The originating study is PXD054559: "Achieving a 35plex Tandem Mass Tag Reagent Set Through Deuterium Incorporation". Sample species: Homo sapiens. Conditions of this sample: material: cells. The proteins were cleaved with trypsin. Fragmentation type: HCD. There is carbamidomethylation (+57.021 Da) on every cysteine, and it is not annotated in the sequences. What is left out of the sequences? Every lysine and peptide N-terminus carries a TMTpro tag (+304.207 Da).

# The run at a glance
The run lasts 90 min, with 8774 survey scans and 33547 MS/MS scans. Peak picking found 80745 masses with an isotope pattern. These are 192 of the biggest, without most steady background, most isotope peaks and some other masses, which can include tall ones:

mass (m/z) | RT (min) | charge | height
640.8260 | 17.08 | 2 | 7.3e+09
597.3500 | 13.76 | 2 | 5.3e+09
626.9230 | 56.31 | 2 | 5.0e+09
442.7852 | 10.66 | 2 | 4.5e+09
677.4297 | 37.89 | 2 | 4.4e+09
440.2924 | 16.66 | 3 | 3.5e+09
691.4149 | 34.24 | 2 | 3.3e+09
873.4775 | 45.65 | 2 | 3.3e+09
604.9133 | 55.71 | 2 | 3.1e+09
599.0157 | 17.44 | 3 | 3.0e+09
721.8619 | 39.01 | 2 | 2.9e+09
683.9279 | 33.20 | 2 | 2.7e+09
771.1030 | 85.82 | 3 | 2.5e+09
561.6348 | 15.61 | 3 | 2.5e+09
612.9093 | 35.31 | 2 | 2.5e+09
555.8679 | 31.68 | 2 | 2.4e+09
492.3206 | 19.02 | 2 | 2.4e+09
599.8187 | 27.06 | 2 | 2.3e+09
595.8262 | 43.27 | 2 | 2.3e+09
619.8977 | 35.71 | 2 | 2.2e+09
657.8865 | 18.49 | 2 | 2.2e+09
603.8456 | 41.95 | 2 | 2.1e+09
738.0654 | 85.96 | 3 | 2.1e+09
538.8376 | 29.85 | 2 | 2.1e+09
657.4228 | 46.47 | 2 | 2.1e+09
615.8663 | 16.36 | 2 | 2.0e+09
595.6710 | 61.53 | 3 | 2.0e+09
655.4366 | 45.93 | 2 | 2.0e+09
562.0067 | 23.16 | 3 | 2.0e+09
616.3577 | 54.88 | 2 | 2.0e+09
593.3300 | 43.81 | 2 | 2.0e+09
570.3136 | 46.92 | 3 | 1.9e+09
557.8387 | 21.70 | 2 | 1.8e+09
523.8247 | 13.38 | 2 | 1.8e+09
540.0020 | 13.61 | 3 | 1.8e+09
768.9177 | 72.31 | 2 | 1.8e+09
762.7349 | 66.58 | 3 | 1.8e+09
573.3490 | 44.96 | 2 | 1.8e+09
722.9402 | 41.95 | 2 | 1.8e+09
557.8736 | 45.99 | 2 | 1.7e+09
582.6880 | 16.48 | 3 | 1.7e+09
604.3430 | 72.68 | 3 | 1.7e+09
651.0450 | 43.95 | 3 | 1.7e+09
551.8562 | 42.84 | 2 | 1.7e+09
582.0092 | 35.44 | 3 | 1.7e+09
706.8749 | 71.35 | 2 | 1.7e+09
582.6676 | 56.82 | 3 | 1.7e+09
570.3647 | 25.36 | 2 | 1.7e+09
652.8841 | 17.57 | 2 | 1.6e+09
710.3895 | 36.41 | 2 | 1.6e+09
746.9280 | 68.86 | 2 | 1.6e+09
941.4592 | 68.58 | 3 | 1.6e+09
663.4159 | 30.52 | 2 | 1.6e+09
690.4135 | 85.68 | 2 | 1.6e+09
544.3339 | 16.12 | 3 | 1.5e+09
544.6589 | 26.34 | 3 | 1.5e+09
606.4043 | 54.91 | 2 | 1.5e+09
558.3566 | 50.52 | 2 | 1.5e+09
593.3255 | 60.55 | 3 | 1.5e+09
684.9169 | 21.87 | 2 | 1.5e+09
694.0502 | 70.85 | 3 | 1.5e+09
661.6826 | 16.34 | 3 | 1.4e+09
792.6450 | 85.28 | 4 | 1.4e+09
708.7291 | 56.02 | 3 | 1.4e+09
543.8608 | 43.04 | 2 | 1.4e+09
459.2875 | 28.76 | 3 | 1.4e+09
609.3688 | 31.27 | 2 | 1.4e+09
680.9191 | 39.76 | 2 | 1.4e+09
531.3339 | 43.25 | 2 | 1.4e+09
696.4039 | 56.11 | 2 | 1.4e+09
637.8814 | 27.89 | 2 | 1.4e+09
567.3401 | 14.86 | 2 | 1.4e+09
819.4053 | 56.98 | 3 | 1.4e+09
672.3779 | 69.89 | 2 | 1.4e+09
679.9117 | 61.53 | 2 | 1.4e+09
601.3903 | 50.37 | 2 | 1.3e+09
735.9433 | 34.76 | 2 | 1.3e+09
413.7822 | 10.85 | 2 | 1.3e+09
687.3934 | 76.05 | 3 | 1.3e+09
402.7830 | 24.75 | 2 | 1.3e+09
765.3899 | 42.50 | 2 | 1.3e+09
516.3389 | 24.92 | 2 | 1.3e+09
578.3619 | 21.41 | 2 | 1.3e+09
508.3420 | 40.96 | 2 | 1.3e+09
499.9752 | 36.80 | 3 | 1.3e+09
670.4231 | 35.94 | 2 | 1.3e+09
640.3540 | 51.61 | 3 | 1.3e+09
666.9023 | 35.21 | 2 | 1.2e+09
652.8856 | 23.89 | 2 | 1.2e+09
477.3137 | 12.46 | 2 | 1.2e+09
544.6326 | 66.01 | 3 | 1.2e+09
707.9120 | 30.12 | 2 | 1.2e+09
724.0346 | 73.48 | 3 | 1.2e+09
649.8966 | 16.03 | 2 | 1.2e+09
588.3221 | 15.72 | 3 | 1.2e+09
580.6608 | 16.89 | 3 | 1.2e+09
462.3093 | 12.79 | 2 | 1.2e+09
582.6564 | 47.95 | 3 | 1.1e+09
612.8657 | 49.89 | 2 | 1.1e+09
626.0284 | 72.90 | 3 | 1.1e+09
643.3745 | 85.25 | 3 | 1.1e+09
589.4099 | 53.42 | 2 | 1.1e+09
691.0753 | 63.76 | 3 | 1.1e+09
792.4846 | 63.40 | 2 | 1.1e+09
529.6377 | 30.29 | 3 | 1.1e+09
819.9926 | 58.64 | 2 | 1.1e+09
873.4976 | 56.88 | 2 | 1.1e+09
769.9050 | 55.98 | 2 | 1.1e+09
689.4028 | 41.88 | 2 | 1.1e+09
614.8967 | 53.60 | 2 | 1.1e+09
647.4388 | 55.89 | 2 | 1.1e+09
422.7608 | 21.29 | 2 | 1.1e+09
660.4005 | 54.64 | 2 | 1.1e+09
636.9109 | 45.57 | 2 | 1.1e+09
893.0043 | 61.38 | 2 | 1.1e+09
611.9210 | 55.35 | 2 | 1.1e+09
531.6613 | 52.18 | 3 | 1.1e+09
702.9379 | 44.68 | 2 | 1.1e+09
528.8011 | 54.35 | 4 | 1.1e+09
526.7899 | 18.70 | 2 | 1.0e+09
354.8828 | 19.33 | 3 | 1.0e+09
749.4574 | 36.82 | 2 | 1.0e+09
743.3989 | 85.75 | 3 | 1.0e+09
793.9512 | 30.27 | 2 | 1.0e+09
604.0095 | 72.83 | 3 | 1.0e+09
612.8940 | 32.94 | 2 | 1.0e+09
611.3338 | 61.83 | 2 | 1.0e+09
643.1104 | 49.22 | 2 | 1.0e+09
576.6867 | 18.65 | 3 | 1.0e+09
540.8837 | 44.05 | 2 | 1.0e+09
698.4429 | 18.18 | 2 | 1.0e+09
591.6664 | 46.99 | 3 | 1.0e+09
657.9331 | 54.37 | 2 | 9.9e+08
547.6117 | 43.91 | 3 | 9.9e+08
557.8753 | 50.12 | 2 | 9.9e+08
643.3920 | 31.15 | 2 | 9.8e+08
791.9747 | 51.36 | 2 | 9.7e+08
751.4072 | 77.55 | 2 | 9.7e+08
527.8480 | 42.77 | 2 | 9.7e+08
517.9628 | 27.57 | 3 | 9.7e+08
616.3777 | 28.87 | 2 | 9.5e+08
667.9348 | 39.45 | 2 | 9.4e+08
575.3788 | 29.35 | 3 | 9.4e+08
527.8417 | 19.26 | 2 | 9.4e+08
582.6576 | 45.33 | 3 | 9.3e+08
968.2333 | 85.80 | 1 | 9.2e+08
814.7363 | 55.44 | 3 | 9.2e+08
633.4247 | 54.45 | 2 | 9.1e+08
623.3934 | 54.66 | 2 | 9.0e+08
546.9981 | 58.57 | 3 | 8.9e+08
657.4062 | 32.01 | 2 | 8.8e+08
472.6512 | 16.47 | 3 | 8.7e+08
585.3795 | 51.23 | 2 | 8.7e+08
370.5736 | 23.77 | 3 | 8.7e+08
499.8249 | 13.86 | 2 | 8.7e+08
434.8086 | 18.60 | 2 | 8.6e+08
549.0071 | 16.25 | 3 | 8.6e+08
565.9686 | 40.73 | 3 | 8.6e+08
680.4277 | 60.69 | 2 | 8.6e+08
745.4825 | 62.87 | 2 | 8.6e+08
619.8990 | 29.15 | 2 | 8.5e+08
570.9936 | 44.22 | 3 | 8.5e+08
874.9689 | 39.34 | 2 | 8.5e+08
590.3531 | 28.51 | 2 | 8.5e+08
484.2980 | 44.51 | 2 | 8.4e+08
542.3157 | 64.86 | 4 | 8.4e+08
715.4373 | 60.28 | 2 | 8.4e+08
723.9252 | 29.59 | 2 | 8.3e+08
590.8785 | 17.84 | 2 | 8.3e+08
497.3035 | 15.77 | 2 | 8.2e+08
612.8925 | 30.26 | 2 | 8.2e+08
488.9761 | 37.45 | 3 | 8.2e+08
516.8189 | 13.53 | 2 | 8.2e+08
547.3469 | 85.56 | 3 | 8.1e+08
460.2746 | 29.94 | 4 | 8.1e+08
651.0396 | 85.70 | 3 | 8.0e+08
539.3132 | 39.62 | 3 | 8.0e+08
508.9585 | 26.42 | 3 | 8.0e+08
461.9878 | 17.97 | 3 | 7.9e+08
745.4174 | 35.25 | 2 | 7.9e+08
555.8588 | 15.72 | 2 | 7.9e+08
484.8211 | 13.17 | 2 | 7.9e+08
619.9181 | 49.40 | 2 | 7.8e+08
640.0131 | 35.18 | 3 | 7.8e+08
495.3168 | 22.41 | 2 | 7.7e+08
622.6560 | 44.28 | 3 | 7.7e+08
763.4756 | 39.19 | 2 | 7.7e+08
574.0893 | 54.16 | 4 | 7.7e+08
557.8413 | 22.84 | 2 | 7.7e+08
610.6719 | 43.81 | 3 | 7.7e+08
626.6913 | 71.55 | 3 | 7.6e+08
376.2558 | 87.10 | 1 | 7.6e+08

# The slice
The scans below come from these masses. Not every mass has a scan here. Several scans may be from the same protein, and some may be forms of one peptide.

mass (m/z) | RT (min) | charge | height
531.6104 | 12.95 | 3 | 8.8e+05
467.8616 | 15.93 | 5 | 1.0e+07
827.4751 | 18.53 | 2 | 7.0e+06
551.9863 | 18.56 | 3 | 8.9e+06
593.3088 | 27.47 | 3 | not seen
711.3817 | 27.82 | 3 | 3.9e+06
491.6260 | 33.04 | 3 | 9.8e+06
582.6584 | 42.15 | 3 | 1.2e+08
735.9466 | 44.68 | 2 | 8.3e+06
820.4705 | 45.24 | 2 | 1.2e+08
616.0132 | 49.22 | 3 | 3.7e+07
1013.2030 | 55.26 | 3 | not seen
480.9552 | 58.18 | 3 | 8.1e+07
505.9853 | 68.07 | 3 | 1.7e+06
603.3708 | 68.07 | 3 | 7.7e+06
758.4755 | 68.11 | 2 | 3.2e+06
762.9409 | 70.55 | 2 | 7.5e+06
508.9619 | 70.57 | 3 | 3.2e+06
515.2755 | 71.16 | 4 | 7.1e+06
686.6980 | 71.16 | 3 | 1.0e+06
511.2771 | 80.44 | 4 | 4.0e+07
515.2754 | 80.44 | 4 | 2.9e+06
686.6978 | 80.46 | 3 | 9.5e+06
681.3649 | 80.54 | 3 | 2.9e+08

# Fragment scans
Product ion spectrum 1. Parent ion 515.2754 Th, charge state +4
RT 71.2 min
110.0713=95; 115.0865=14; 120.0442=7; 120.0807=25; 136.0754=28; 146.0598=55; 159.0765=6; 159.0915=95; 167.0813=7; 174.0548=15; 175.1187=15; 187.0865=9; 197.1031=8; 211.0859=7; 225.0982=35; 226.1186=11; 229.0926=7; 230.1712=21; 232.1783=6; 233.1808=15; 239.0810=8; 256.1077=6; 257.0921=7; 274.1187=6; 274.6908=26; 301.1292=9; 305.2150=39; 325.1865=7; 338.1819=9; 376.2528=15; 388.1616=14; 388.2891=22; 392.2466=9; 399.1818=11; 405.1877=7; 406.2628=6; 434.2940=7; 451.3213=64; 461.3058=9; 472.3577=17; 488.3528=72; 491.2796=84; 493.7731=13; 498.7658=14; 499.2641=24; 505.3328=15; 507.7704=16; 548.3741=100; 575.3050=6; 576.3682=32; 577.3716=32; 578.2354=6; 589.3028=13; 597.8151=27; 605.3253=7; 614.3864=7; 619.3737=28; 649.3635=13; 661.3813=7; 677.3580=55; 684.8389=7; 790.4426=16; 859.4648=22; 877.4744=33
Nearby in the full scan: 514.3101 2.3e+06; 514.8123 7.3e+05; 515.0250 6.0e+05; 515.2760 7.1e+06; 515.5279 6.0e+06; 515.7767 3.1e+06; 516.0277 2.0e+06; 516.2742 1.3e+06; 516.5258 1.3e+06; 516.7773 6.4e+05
Assignments: 451.3213 [y1] | 548.3741 [y2] | 274.6908 [y2^2+] | 376.2528 [b1] | 491.2796 [b2] | 677.3580 [b3] | 790.4426 [b4] | 877.4744 [b5] | 507.7704 [b6^2+] | 589.3028 [b7^2+] | 434.2940 [y1-NH3] | 859.4648 [b5-H2O] | 498.7658 [b6-H2O^2+] | 649.3635 [a3] | 197.1031 [int SH-CO] | 225.0982 [int SH] | 301.1292 [int HY] | 338.1819 [int LSH] | 388.1616 [int SHY] | 110.0713 [imm H] | 136.0754 [imm Y] | 159.0915 [imm W] | 305.2150 [cleaved tag]
Ranking:
1) ADWLSHYWM[+15.9949]PK (99%)
Protein: Asparagine synthetase [glutamine-hydrolyzing] (ASNS, P08243)

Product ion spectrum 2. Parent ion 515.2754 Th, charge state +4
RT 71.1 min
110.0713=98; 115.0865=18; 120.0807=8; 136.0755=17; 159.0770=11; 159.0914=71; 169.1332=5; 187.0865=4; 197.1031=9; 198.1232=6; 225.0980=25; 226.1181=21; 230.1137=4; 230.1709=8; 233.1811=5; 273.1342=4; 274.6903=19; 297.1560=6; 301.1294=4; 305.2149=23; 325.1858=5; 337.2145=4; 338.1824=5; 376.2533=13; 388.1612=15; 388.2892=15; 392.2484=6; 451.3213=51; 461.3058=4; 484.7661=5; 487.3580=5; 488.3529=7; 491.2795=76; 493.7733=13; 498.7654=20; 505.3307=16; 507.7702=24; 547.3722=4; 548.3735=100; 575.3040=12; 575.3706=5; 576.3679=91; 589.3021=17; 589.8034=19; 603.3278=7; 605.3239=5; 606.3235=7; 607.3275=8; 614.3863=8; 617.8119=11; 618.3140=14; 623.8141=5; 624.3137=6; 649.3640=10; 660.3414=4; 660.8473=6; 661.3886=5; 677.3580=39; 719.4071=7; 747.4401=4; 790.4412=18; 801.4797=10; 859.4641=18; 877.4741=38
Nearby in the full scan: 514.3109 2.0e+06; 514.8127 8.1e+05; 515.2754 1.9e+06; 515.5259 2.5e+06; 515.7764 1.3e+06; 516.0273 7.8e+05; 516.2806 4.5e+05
The same precursor as scan 1 and at about the same time. Recurring here: scan 1's b3, b4, b5, b6^2+, b7^2+, y1, y2 and y2^2+.
Assignments: 451.3213 [y1] | 548.3735 [y2] | 274.6903 [y2^2+] | 376.2533 [b1] | 491.2795 [b2] | 677.3580 [b3] | 790.4412 [b4] | 877.4741 [b5] | 507.7702 [b6^2+] | 589.3021 [b7^2+] | 859.4641 [b5-H2O] | 498.7654 [b6-H2O^2+] | 649.3640 [a3] | 197.1031 [int SH-CO] | 225.0980 [int SH] | 273.1342 [int HY-CO] | 301.1294 [int HY] | 338.1824 [int LSH] | 388.1612 [int SHY] | 110.0713 [imm H] | 136.0755 [imm Y] | 159.0914 [imm W] | 305.2149 [cleaved tag] | 589.8034 [b7^2+ isotope]
Ranking:
1) ADWLSHYWM[+15.9949]PK (99%)
Protein: Asparagine synthetase [glutamine-hydrolyzing] (ASNS, P08243)

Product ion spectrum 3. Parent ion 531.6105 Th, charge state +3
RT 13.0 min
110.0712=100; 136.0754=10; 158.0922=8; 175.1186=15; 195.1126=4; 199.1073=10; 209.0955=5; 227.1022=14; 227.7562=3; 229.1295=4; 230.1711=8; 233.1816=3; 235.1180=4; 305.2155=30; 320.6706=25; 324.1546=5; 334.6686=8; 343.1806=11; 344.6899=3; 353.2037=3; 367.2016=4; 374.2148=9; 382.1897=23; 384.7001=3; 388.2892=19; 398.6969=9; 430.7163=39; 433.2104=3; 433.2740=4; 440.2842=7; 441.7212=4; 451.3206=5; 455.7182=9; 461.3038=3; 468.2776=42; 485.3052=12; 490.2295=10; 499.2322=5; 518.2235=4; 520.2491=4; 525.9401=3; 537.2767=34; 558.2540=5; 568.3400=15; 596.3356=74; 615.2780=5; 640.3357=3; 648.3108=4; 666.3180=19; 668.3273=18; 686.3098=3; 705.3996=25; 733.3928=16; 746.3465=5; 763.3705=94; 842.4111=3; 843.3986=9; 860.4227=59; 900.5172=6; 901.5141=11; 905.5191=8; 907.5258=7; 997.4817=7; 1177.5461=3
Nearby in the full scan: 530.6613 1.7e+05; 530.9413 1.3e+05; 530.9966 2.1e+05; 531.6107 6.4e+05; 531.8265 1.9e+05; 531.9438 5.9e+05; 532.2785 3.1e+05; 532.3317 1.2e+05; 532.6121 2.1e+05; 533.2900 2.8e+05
Assignments: 175.1186 [y1] | 374.2148 [y4] | 537.2767 [y5] | 666.3180 [y6] | 763.3705 [y7] | 382.1897 [y7^2+] | 860.4227 [y8] | 430.7163 [y8^2+] | 997.4817 [y9] | 468.2776 [b1] | 596.3356 [b2] | 733.3928 [b3] | 367.2016 [b3^2+] | 158.0922 [y1-NH3] | 229.1295 [y2-NH3] | 520.2491 [y5-NH3] | 648.3108 [y6-H2O] | 746.3465 [y7-NH3] | 842.4111 [y8-H2O] | 843.3986 [y8-NH3] | 440.2842 [a1] | 568.3400 [a2] | 705.3996 [a3] | 195.1126 [int PP] | 199.1073 [int PE-CO] | 227.1022 [int PE] | 235.1180 [int HP] | 324.1546 [int PPE] | 518.2235 [int PEYGA] | 615.2780 [int PPEYGA] | 110.0712 [imm H] | 136.0754 [imm Y] | 305.2155 [cleaved tag]
Ranking:
1) YQHPPEYGAAR (99%)
Protein: Angiomotin (AMOT, Q4VCS5)

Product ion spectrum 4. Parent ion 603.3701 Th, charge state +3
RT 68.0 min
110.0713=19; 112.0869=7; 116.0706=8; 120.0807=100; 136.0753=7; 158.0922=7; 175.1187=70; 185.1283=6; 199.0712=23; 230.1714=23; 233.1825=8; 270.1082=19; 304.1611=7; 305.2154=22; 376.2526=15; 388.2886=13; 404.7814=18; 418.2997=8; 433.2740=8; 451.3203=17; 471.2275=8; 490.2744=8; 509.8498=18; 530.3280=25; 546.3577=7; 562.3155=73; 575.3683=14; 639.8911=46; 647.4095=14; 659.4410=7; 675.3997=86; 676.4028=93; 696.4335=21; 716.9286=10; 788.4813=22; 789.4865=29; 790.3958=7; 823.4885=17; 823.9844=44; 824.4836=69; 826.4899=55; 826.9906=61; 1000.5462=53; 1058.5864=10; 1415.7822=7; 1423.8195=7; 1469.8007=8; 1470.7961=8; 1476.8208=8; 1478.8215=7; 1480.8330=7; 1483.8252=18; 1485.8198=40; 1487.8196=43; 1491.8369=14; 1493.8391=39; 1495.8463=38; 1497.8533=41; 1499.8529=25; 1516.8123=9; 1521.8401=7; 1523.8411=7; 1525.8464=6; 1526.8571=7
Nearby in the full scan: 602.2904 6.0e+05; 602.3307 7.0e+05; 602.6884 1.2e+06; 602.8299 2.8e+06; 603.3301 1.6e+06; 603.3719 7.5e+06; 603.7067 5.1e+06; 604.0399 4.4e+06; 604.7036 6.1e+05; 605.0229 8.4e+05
Assignments: 175.1187 [y1] | 304.1611 [y2] | 530.3280 [y4] | 1000.5462 [y8] | 716.9286 [y9^2+] | 376.2526 [b1] | 404.7814 [b2^2+] | 509.8498 [b4^2+] | 575.3683 [b5^2+] | 639.8911 [b6^2+] | 696.4335 [b7^2+] | 158.0922 [y1-NH3] | 112.0869 [imm R-NH3] | 305.2154 [cleaved tag]
Ranking:
1) AKPLMELIER (99%)
Protein: Endothelin-converting enzyme 1 (ECE1, P42892)

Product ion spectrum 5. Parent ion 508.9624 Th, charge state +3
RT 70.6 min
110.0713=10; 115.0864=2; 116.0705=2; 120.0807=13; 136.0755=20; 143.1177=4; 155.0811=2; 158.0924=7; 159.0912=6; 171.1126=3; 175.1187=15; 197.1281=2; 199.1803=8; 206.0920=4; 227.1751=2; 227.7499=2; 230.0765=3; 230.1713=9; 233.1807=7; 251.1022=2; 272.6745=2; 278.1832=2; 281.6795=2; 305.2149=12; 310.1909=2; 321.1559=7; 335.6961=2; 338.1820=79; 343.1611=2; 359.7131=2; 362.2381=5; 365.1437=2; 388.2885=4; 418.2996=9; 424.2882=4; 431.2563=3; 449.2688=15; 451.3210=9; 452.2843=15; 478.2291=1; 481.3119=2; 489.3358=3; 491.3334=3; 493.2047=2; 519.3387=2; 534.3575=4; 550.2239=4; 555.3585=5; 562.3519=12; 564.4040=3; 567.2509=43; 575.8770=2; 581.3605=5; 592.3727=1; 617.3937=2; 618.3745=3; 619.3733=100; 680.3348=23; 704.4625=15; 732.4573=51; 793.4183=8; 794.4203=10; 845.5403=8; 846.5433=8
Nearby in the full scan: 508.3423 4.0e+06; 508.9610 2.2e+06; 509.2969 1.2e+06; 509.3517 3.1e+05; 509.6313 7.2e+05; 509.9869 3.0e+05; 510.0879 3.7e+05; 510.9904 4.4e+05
Assignments: 175.1187 [y1] | 338.1820 [y2] | 567.2509 [y5] | 680.3348 [y6] | 793.4183 [y7] | 362.2381 [b1] | 449.2688 [b2] | 562.3519 [b3] | 619.3733 [b4] | 732.4573 [b5] | 845.5403 [b6] | 158.0924 [y1-NH3] | 321.1559 [y2-NH3] | 493.2047 [y4-NH3] | 550.2239 [y5-NH3] | 431.2563 [b2-H2O] | 534.3575 [a3] | 704.4625 [a5] | 143.1177 [int LG-CO] | 171.1126 [int LG] | 199.1803 [int IL-CO] | 227.1751 [int IL] | 230.0765 [int GGD] | 343.1611 [int LGGD] | 136.0755 [imm Y] | 305.2149 [cleaved tag] | 846.5433 [b6 isotope]
Ranking:
1) GSLGILLGGDYR (99%)
Protein: Angiomotin (AMOT, Q4VCS5)

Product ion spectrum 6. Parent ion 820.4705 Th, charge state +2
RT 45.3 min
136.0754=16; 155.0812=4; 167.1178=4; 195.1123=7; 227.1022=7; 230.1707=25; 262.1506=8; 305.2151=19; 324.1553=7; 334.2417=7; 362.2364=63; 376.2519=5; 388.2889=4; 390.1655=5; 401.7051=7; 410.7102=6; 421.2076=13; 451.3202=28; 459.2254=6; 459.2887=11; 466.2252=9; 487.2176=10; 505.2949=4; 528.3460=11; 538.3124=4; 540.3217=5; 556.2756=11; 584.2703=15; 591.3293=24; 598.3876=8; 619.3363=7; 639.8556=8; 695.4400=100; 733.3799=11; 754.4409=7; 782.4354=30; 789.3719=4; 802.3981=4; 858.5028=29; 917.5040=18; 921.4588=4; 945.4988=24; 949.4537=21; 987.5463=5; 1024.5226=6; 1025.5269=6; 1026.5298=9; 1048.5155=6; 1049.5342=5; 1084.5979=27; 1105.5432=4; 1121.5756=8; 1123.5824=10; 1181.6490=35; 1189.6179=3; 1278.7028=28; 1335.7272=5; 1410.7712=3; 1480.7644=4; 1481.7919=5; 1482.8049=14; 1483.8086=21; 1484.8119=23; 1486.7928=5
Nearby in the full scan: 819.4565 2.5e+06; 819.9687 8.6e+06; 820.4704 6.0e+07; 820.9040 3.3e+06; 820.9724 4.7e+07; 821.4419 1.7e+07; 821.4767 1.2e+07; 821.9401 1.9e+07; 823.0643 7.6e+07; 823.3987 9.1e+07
Assignments: 451.3202 [y1] | 598.3876 [y2] | 695.4400 [y3] | 858.5028 [y4] | 987.5463 [y5] | 1084.5979 [y6] | 1181.6490 [y7] | 591.3293 [y7^2+] | 1278.7028 [y8] | 639.8556 [y8^2+] | 362.2364 [b1] | 459.2887 [b2] | 782.4354 [b5] | 945.4988 [b6] | 1189.6179 [b8] | 334.2417 [a1] | 528.3460 [a3] | 754.4409 [a5] | 917.5040 [a6] | 167.1178 [int PP-CO] | 195.1123 [int PP] | 227.1022 [int PE] | 324.1553 [int PPE] | 390.1655 [int PEY] | 421.2076 [int PPPE] | 487.2176 [int PPEY] | 584.2703 [int PPPEY] | 136.0754 [imm Y] | 305.2151 [cleaved tag]
Ranking:
1) GPPPEYPFK (99%)
Protein: Angiomotin (AMOT, Q4VCS5) (or a close relative)

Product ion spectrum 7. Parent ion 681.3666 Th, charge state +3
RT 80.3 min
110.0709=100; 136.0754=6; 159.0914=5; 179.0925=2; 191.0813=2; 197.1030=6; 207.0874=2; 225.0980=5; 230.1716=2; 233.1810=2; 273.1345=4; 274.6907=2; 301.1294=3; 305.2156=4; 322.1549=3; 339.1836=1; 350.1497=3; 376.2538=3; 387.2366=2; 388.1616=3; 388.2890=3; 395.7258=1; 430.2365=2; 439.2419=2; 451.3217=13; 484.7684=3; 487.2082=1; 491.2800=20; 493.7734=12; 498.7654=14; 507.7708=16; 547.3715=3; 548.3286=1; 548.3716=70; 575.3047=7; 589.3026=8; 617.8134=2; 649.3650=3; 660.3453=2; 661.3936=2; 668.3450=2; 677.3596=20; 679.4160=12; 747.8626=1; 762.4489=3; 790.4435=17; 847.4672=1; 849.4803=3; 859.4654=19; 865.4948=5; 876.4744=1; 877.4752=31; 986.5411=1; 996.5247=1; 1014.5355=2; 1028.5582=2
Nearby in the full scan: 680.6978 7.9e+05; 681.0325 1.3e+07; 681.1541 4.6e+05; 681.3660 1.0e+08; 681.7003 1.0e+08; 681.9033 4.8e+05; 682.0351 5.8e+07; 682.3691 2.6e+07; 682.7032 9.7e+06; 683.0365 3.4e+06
Against scan 1, the neutral mass is about 15.99 Da lighter. Recurring here: that scan's b3, b4, b5, b6^2+, b7^2+, y1, y2 and y2^2+.
Assignments: 451.3217 [y1] | 548.3716 [y2] | 274.6907 [y2^2+] | 679.4160 [y3] | 865.4948 [y4] | 1028.5582 [y5] | 376.2538 [b1] | 491.2800 [b2] | 677.3596 [b3] | 790.4435 [b4] | 877.4752 [b5] | 1014.5355 [b6] | 507.7708 [b6^2+] | 589.3026 [b7^2+] | 747.8626 [b9^2+] | 859.4654 [b5-H2O] | 996.5247 [b6-H2O] | 498.7654 [b6-H2O^2+] | 649.3650 [a3] | 762.4489 [a4] | 849.4803 [a5] | 986.5411 [a6] | 197.1030 [int SH-CO] | 207.0874 [int SH-H2O] | 225.0980 [int SH] | 273.1345 [int HY-CO] | 301.1294 [int HY] | 322.1549 [int YW-CO] | 350.1497 [int YW] | 388.1616 [int SHY] | 487.2082 [int HYW] | 110.0709 [imm H] | 136.0754 [imm Y] | 159.0914 [imm W] | 305.2156 [cleaved tag]
Ranking:
1) ADWLSHYWMPK (99%)
Protein: Asparagine synthetase [glutamine-hydrolyzing] (ASNS, P08243)

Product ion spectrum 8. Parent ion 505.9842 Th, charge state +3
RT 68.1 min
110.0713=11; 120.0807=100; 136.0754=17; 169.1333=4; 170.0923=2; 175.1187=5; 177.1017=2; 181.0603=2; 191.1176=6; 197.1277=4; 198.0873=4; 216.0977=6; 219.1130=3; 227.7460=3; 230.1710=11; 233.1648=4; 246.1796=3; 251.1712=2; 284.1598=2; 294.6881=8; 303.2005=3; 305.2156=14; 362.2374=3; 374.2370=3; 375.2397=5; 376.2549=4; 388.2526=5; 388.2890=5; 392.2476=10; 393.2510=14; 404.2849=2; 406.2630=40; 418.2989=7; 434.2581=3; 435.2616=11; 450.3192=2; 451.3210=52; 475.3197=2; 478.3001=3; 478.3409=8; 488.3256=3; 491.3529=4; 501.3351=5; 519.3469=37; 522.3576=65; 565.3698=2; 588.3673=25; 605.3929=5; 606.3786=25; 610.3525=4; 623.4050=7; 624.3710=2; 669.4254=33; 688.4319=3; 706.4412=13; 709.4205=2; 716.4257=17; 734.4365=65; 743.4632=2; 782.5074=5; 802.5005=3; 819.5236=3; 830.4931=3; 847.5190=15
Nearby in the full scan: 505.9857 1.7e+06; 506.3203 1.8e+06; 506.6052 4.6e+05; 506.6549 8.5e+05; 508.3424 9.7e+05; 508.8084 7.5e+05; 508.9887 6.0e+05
Assignments: 451.3210 [y1] | 522.3576 [y2] | 669.4254 [y3] | 782.5074 [y4] | 406.2630 [b1] | 519.3469 [b2] | 606.3786 [b3] | 734.4365 [b4] | 847.5190 [b5] | 501.3351 [b2-H2O] | 588.3673 [b3-H2O] | 716.4257 [b4-H2O] | 830.4931 [b5-NH3] | 491.3529 [a2] | 706.4412 [a4] | 819.5236 [a5] | 191.1176 [int FA-CO] | 198.0873 [int SQ-H2O] | 216.0977 [int SQ] | 219.1130 [int FA] | 120.0807 [imm F] | 305.2156 [cleaved tag]
Ranking:
1) TISQLFAK (99%)
Protein: Angiomotin (AMOT, Q4VCS5)

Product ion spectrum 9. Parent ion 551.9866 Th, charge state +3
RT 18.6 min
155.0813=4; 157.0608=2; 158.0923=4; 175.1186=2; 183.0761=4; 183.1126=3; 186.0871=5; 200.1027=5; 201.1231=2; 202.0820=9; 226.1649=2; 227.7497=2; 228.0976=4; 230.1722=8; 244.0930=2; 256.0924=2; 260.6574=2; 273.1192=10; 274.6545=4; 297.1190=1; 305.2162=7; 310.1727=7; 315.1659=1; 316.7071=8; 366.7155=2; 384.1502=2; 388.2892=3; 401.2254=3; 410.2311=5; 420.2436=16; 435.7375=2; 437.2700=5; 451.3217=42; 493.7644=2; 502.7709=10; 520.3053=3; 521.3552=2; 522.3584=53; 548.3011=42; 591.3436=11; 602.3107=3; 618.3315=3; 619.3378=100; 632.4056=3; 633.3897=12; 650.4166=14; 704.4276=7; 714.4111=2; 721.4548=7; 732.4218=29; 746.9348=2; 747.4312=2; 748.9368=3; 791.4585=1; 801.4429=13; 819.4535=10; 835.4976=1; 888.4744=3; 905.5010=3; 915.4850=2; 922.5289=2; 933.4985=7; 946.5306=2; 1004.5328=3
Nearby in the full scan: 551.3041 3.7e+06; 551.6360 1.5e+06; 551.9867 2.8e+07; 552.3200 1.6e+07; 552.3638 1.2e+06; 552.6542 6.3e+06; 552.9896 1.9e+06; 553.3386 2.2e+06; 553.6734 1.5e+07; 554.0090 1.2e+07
Assignments: 451.3217 [y1] | 226.1649 [y1^2+] | 522.3584 [y2] | 650.4166 [y3] | 721.4548 [y4] | 835.4976 [y5] | 922.5289 [y6] | 420.2436 [b1] | 548.3011 [b2] | 619.3378 [b3] | 732.4218 [b4] | 819.4535 [b5] | 933.4985 [b6] | 1004.5328 [b7] | 632.4056 [y3-H2O] | 633.3897 [y3-NH3] | 704.4276 [y4-NH3] | 905.5010 [y6-NH3] | 602.3107 [b3-NH3] | 714.4111 [b4-H2O] | 801.4429 [b5-H2O] | 915.4850 [b6-H2O] | 520.3053 [a2] | 591.3436 [a3] | 791.4585 [a5] | 158.0923 [int NA-CO] | 183.1126 [int LS-H2O] | 186.0871 [int NA] | 200.1027 [int QA] | 201.1231 [int LS] | 202.0820 [int SN] | 273.1192 [int SNA] | 315.1659 [int LSN] | 305.2162 [cleaved tag]
Ranking:
1) DQALSNAQAK (99%)
Protein: Angiomotin (AMOT, Q4VCS5)

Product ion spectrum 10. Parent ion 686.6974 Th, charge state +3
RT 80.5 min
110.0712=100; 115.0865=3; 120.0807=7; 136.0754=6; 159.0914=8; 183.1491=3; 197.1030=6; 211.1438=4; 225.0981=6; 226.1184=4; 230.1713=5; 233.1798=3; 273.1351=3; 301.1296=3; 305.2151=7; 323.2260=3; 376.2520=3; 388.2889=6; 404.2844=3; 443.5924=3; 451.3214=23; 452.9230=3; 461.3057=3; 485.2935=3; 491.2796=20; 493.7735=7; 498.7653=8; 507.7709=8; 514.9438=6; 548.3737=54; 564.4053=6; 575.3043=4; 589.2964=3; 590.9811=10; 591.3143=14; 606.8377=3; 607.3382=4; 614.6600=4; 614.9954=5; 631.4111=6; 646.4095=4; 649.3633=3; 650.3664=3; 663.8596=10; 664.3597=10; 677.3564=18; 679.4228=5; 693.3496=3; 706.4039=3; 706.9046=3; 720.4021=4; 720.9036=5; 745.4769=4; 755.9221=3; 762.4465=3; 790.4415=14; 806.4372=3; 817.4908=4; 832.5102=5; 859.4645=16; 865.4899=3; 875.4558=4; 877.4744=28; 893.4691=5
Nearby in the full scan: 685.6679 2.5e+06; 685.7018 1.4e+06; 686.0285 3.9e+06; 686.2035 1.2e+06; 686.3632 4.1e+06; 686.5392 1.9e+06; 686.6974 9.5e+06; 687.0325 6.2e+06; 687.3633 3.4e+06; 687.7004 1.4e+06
The same neutral mass as scan 1, at another charge, but 9 min later. The peaks in common include scan 1's b2, b3, b4, b5, b6^2+, b7^2+, y1 and y2.
Assignments: 451.3214 [y1] | 548.3737 [y2] | 591.3143 [y6^2+] | 376.2520 [b1] | 491.2796 [b2] | 677.3564 [b3] | 790.4415 [b4] | 877.4744 [b5] | 507.7709 [b6^2+] | 589.2964 [b7^2+] | 631.4111 [y3-CH4SO] | 817.4908 [y4-CH4SO] | 859.4645 [b5-H2O] | 498.7653 [b6-H2O^2+] | 649.3633 [a3] | 762.4465 [a4] | 197.1030 [int SH-CO] | 225.0981 [int SH] | 273.1351 [int HY-CO] | 301.1296 [int HY] | 110.0712 [imm H] | 136.0754 [imm Y] | 159.0914 [imm W] | 305.2151 [cleaved tag]
Ranking:
1) ADWLSHYWM[+15.9949]PK (95%)
Protein: Asparagine synthetase [glutamine-hydrolyzing] (ASNS, P08243)

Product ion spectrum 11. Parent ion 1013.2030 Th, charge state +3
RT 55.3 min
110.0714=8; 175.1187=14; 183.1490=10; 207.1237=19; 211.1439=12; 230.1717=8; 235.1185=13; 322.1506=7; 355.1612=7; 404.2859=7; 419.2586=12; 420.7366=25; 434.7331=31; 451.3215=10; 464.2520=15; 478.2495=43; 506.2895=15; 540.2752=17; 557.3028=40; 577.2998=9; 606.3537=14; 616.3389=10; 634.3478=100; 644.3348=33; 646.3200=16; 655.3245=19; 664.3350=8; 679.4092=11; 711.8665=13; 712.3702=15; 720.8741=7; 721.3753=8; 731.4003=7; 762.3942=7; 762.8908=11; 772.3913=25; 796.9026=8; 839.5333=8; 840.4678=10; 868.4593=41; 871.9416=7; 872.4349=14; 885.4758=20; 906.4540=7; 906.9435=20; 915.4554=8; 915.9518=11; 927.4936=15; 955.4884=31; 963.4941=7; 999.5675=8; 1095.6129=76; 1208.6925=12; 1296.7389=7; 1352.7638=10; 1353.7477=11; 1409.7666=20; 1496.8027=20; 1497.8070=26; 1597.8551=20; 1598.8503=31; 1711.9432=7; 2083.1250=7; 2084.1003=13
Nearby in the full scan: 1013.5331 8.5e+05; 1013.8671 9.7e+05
Assignments: 175.1187 [y1] | 557.3028 [y5] | 644.3348 [y6] | 772.3913 [y7] | 885.4758 [y8] | 1095.6129 [y10] | 1208.6925 [y11] | 1352.7638 [y13] | 1409.7666 [y14] | 1496.8027 [y15] | 1597.8551 [y16] | 2083.1250 [y21] | 419.2586 [b1] | 506.2895 [b2] | 634.3478 [b3] | 731.4003 [b4] | 868.4593 [b5] | 434.7331 [b5^2+] | 955.4884 [b6] | 478.2495 [b6^2+] | 577.2998 [b8^2+] | 664.3350 [b10^2+] | 720.8741 [b11^2+] | 871.9416 [b15^2+] | 915.4554 [b16^2+] | 540.2752 [y5-NH3] | 616.3389 [b3-H2O] | 655.3245 [b10-H2O^2+] | 711.8665 [b11-H2O^2+] | 712.3702 [b11-NH3^2+] | 762.3942 [b12-H2O^2+] | 762.8908 [b12-NH3^2+] | 906.4540 [b16-H2O^2+] | 906.9435 [b16-NH3^2+] | 606.3537 [a3] | 840.4678 [a5] | 927.4936 [a6] | 183.1490 [int LP-CO] | 207.1237 [int PH-CO] | 211.1439 [int LP] | 235.1185 [int PH] | 322.1506 [int PHS] | 110.0714 [imm H] | 721.3753 [b11^2+ isotope] | 915.9518 [b16^2+ isotope] | 1497.8070 [y15 isotope] | 1598.8503 [y16 isotope]
Ranking:
1) NSQPHSPTSSLTSGGSLPLLQSPPSTR (99%)
Protein: Angiomotin (AMOT, Q4VCS5)

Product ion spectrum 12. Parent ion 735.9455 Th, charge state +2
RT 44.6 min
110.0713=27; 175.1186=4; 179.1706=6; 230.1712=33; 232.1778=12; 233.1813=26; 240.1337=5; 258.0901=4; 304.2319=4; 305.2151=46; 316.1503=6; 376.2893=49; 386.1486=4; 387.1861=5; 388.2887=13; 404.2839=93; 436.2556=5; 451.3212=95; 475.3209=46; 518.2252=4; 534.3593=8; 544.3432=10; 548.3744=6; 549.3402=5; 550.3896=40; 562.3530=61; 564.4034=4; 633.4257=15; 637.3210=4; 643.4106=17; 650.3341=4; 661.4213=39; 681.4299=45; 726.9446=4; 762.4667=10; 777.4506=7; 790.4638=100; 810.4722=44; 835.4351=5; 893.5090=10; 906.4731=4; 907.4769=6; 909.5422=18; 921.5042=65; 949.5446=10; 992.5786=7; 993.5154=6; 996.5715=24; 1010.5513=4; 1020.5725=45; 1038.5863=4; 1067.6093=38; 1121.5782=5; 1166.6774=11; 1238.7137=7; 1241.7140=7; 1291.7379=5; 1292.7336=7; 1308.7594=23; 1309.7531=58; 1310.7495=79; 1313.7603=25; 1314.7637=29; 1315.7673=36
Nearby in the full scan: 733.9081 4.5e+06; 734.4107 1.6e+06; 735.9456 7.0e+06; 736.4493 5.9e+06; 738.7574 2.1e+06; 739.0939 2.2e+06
Assignments: 451.3212 [y1] | 550.3896 [y2] | 681.4299 [y3] | 810.4722 [y4] | 909.5422 [y5] | 996.5715 [y6] | 1067.6093 [y7] | 404.2839 [b1] | 475.3209 [b2] | 562.3530 [b3] | 661.4213 [b4] | 790.4638 [b5] | 921.5042 [b6] | 1020.5725 [b7] | 544.3432 [b3-H2O] | 643.4106 [b4-H2O] | 376.2893 [a1] | 534.3593 [a3] | 633.4257 [a4] | 762.4667 [a5] | 893.5090 [a6] | 992.5786 [a7] | 726.9446 [p-H2O^2+] | 316.1503 [int SVE] | 387.1861 [int ASVE] | 305.2151 [cleaved tag]
Ranking:
1) VASVEMVK (99%)
Protein: Asparagine synthetase [glutamine-hydrolyzing] (ASNS, P08243)

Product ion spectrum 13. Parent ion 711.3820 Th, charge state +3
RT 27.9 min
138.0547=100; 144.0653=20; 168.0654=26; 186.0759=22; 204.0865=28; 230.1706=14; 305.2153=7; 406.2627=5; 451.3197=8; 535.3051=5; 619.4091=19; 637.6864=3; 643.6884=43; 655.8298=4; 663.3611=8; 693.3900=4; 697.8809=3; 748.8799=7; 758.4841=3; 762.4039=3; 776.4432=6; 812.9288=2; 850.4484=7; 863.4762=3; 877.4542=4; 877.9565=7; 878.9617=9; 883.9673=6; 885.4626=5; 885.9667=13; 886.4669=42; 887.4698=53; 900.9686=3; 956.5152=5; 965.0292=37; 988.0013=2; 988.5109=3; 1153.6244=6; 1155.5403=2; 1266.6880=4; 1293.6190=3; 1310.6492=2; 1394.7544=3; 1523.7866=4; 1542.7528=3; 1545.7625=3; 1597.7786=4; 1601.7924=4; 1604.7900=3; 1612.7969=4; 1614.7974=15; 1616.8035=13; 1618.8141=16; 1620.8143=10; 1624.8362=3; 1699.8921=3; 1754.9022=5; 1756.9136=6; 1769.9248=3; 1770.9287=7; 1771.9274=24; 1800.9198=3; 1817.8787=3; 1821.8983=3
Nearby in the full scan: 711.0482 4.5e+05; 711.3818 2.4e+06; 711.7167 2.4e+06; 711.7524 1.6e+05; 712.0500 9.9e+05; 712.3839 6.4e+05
Assignments: 451.3197 [y1] | 619.4091 [y3] | 1153.6244 [y7] | 1266.6880 [y8] | 1394.7544 [y9] | 697.8809 [y9^2+] | 1523.7866 [y10] | 762.4039 [y10^2+] | 406.2627 [b1] | 535.3051 [b2] | 663.3611 [b3] | 776.4432 [b4] | 863.4762 [b5] | 1310.6492 [b8] | 655.8298 [b8^2+] | 758.4841 [y4-NH3] | 1293.6190 [b8-NH3] | 138.0547 [HexNAc fragment] | 144.0653 [HexNAc fragment] | 168.0654 [HexNAc-2H2O] | 186.0759 [HexNAc-H2O] | 204.0865 [HexNAc] | 643.6884 [Y0^3+] | 965.0292 [Y0^2+] | 305.2153 [cleaved tag]
Ranking:
1) TEQLSCMRPAK with O-linked sugar of composition HexNAc1 (+203.079 Da); the site is not settled (90%)
Protein: Angiomotin (AMOT, Q4VCS5)

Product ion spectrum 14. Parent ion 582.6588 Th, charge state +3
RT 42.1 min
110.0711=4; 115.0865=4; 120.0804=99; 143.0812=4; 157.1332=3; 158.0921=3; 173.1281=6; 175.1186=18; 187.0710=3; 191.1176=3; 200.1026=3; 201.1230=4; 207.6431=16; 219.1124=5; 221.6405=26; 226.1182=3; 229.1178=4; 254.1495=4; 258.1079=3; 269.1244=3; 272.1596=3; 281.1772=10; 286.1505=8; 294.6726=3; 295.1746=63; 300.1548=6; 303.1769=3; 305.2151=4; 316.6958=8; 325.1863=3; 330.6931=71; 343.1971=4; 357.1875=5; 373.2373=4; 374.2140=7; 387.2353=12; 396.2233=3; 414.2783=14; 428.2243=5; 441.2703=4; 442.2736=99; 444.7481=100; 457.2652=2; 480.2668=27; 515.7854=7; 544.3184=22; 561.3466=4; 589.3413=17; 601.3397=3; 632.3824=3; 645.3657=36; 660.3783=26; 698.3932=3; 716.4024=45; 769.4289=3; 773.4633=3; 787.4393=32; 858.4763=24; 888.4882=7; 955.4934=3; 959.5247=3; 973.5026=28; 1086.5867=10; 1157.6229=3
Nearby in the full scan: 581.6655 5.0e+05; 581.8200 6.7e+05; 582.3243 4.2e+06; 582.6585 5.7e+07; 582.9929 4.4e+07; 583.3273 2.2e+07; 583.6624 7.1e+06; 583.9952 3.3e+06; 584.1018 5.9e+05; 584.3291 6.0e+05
Assignments: 175.1186 [y1] | 303.1769 [y2] | 374.2140 [y3] | 544.3184 [y5] | 645.3657 [y6] | 716.4024 [y7] | 787.4393 [y8] | 858.4763 [y9] | 973.5026 [y10] | 1086.5867 [y11] | 1157.6229 [y12] | 442.2736 [b1] | 221.6405 [b1^2+] | 589.3413 [b2] | 295.1746 [b2^2+] | 660.3783 [b3] | 330.6931 [b3^2+] | 773.4633 [b4] | 387.2353 [b4^2+] | 888.4882 [b5] | 444.7481 [b5^2+] | 959.5247 [b6] | 480.2668 [b6^2+] | 515.7854 [b7^2+] | 158.0921 [y1-NH3] | 286.1505 [y2-NH3] | 357.1875 [y3-NH3] | 428.2243 [y4-NH3] | 698.3932 [y7-H2O] | 769.4289 [y8-H2O] | 955.4934 [y10-H2O] | 414.2783 [a1] | 561.3466 [a2] | 632.3824 [a3] | 115.0865 [int AA-CO] | 143.0812 [int AA] | 173.1281 [int TV-CO] | 187.0710 [int DA] | 191.1176 [int FA-CO] | 200.1026 [int AQ] | 201.1230 [int TV] | 219.1124 [int FA] | 229.1178 [int LD] | 254.1495 [int ATV-H2O] | 258.1079 [int DAA] | 272.1596 [int ATV] | 300.1548 [int ALD] | 343.1971 [int AATV] | 110.0711 [imm H] | 120.0804 [imm F] | 305.2151 [cleaved tag]
Ranking:
1) HFALDAAATVAAQR (99%)
Protein: Angiomotin (AMOT, Q4VCS5)

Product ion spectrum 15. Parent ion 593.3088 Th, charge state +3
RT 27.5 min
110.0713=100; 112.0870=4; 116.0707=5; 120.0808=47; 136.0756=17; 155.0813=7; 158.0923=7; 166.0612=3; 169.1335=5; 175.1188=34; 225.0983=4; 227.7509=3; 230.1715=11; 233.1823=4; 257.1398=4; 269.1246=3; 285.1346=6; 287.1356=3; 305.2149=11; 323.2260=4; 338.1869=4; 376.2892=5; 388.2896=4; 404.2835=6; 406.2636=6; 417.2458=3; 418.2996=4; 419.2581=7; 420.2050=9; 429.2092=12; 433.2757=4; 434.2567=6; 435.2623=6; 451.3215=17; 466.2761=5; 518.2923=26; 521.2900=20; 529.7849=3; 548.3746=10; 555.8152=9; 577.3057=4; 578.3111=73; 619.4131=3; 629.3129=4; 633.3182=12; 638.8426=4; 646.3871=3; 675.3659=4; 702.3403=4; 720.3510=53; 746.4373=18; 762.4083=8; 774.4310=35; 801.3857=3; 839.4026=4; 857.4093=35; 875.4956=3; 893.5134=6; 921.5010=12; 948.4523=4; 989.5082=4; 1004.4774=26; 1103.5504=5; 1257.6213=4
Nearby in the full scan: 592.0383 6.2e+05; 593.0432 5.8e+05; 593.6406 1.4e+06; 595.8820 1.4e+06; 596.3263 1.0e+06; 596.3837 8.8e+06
Assignments: 175.1188 [y1] | 417.2458 [y3] | 518.2923 [y4] | 633.3182 [y5] | 720.3510 [y6] | 857.4093 [y7] | 429.2092 [y7^2+] | 1004.4774 [y8] | 1103.5504 [y9] | 1257.6213 [y11] | 629.3129 [y11^2+] | 406.2636 [b1] | 521.2900 [b2] | 578.3111 [b3] | 675.3659 [b4] | 774.4310 [b5] | 921.5010 [b6] | 529.7849 [b7^2+] | 158.0923 [y1-NH3] | 287.1356 [y2-NH3] | 702.3403 [y6-H2O] | 839.4026 [y7-H2O] | 420.2050 [y7-H2O^2+] | 746.4373 [a5] | 155.0813 [int GP] | 225.0983 [int HS] | 257.1398 [int FH-CO] | 285.1346 [int FH] | 110.0713 [imm H] | 112.0870 [imm R-NH3] | 120.0808 [imm F] | 305.2149 [cleaved tag]
Ranking:
1) TDGPVFHSN[+0.9840]TLER (99%)
Protein: Angiomotin (AMOT, Q4VCS5)

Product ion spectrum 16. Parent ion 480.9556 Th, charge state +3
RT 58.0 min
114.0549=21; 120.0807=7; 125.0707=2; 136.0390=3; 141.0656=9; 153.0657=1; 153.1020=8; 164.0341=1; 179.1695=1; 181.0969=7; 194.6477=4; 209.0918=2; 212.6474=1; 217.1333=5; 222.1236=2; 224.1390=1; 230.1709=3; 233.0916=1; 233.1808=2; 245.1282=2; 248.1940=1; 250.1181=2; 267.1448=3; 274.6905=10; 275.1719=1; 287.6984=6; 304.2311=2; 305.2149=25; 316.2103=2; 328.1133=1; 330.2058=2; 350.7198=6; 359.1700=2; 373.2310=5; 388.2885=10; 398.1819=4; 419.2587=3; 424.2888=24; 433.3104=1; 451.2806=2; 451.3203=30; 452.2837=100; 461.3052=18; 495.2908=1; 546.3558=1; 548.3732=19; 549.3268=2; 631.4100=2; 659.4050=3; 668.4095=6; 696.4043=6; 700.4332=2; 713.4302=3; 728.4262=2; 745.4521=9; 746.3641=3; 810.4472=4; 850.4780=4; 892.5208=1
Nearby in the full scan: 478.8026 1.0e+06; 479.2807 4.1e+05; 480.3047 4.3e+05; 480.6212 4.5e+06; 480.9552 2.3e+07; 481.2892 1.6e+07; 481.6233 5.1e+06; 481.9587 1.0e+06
Assignments: 451.3203 [y1] | 548.3732 [y2] | 274.6905 [y2^2+] | 631.4100 [y3] | 316.2103 [y3^2+] | 745.4521 [y4] | 373.2310 [y4^2+] | 892.5208 [y5] | 495.2908 [y6^2+] | 452.2837 [b1] | 696.4043 [b3] | 810.4472 [b4] | 433.3104 [y1-H2O] | 728.4262 [y4-NH3] | 424.2888 [a1] | 668.4095 [a3] | 153.1020 [int T[-18.0106]P-CO] | 181.0969 [int T[-18.0106]P] | 217.1333 [int PF-CO] | 245.1282 [int PF] | 359.1700 [int PFN] | 120.0807 [imm F] | 305.2149 [cleaved tag]
Ranking:
1) FPFNT[-18.0106]PK (90%)
Protein: Asparagine synthetase [glutamine-hydrolyzing] (ASNS, P08243)

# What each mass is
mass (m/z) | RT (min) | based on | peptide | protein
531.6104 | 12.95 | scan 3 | YQHPPEYGAAR | AMOT
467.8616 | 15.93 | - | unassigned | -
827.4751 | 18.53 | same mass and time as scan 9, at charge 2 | DQALSNAQAK | AMOT
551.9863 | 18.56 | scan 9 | DQALSNAQAK | AMOT
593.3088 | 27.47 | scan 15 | TDGPVFHSN[+0.9840]TLER | AMOT
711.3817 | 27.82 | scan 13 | TEQLSCMRPAK with O-linked sugar of composition HexNAc1 (+203.079 Da); the site is not settled | AMOT
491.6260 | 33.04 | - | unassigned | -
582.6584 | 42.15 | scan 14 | HFALDAAATVAAQR | AMOT
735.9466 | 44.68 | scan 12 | VASVEMVK | ASNS
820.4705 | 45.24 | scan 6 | GPPPEYPFK | AMOT (or a close relative)
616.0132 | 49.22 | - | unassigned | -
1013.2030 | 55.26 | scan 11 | NSQPHSPTSSLTSGGSLPLLQSPPSTR | AMOT
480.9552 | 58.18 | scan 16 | FPFNT[-18.0106]PK | ASNS
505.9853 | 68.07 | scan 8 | TISQLFAK | AMOT
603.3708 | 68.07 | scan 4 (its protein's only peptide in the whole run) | AKPLMELIER | ECE1 (rests on one peptide)
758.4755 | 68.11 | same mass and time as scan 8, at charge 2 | TISQLFAK | AMOT
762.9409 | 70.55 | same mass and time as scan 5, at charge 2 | GSLGILLGGDYR | AMOT
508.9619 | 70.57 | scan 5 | GSLGILLGGDYR | AMOT
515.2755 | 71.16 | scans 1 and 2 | ADWLSHYWM[+15.9949]PK | ASNS
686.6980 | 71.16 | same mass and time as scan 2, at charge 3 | ADWLSHYWM[+15.9949]PK | ASNS
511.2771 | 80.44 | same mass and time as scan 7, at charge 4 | ADWLSHYWMPK | ASNS
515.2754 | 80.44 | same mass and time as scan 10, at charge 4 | ADWLSHYWM[+15.9949]PK | ASNS
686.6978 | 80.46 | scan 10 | ADWLSHYWM[+15.9949]PK | ASNS
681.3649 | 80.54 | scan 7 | ADWLSHYWMPK | ASNS

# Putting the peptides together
- Scans 1, 2, 7, 10, 12 and 16: 3 peptides of Asparagine synthetase [glutamine-hydrolyzing] (ASNS, P08243). These scans cover residues 196-203, 505-511 and 530-540 of its 561 residues.
- Scans 3, 5, 6, 8, 9, 11, 13, 14 and 15: 9 peptides of Angiomotin (AMOT, Q4VCS5). These scans cover residues 237-245, 281-291, 304-330, 536-543, 576-585, 693-706, 776-786, 822-833 and 1052-1064 of its 1084 residues. 1 of the peptides could also come from a close relative.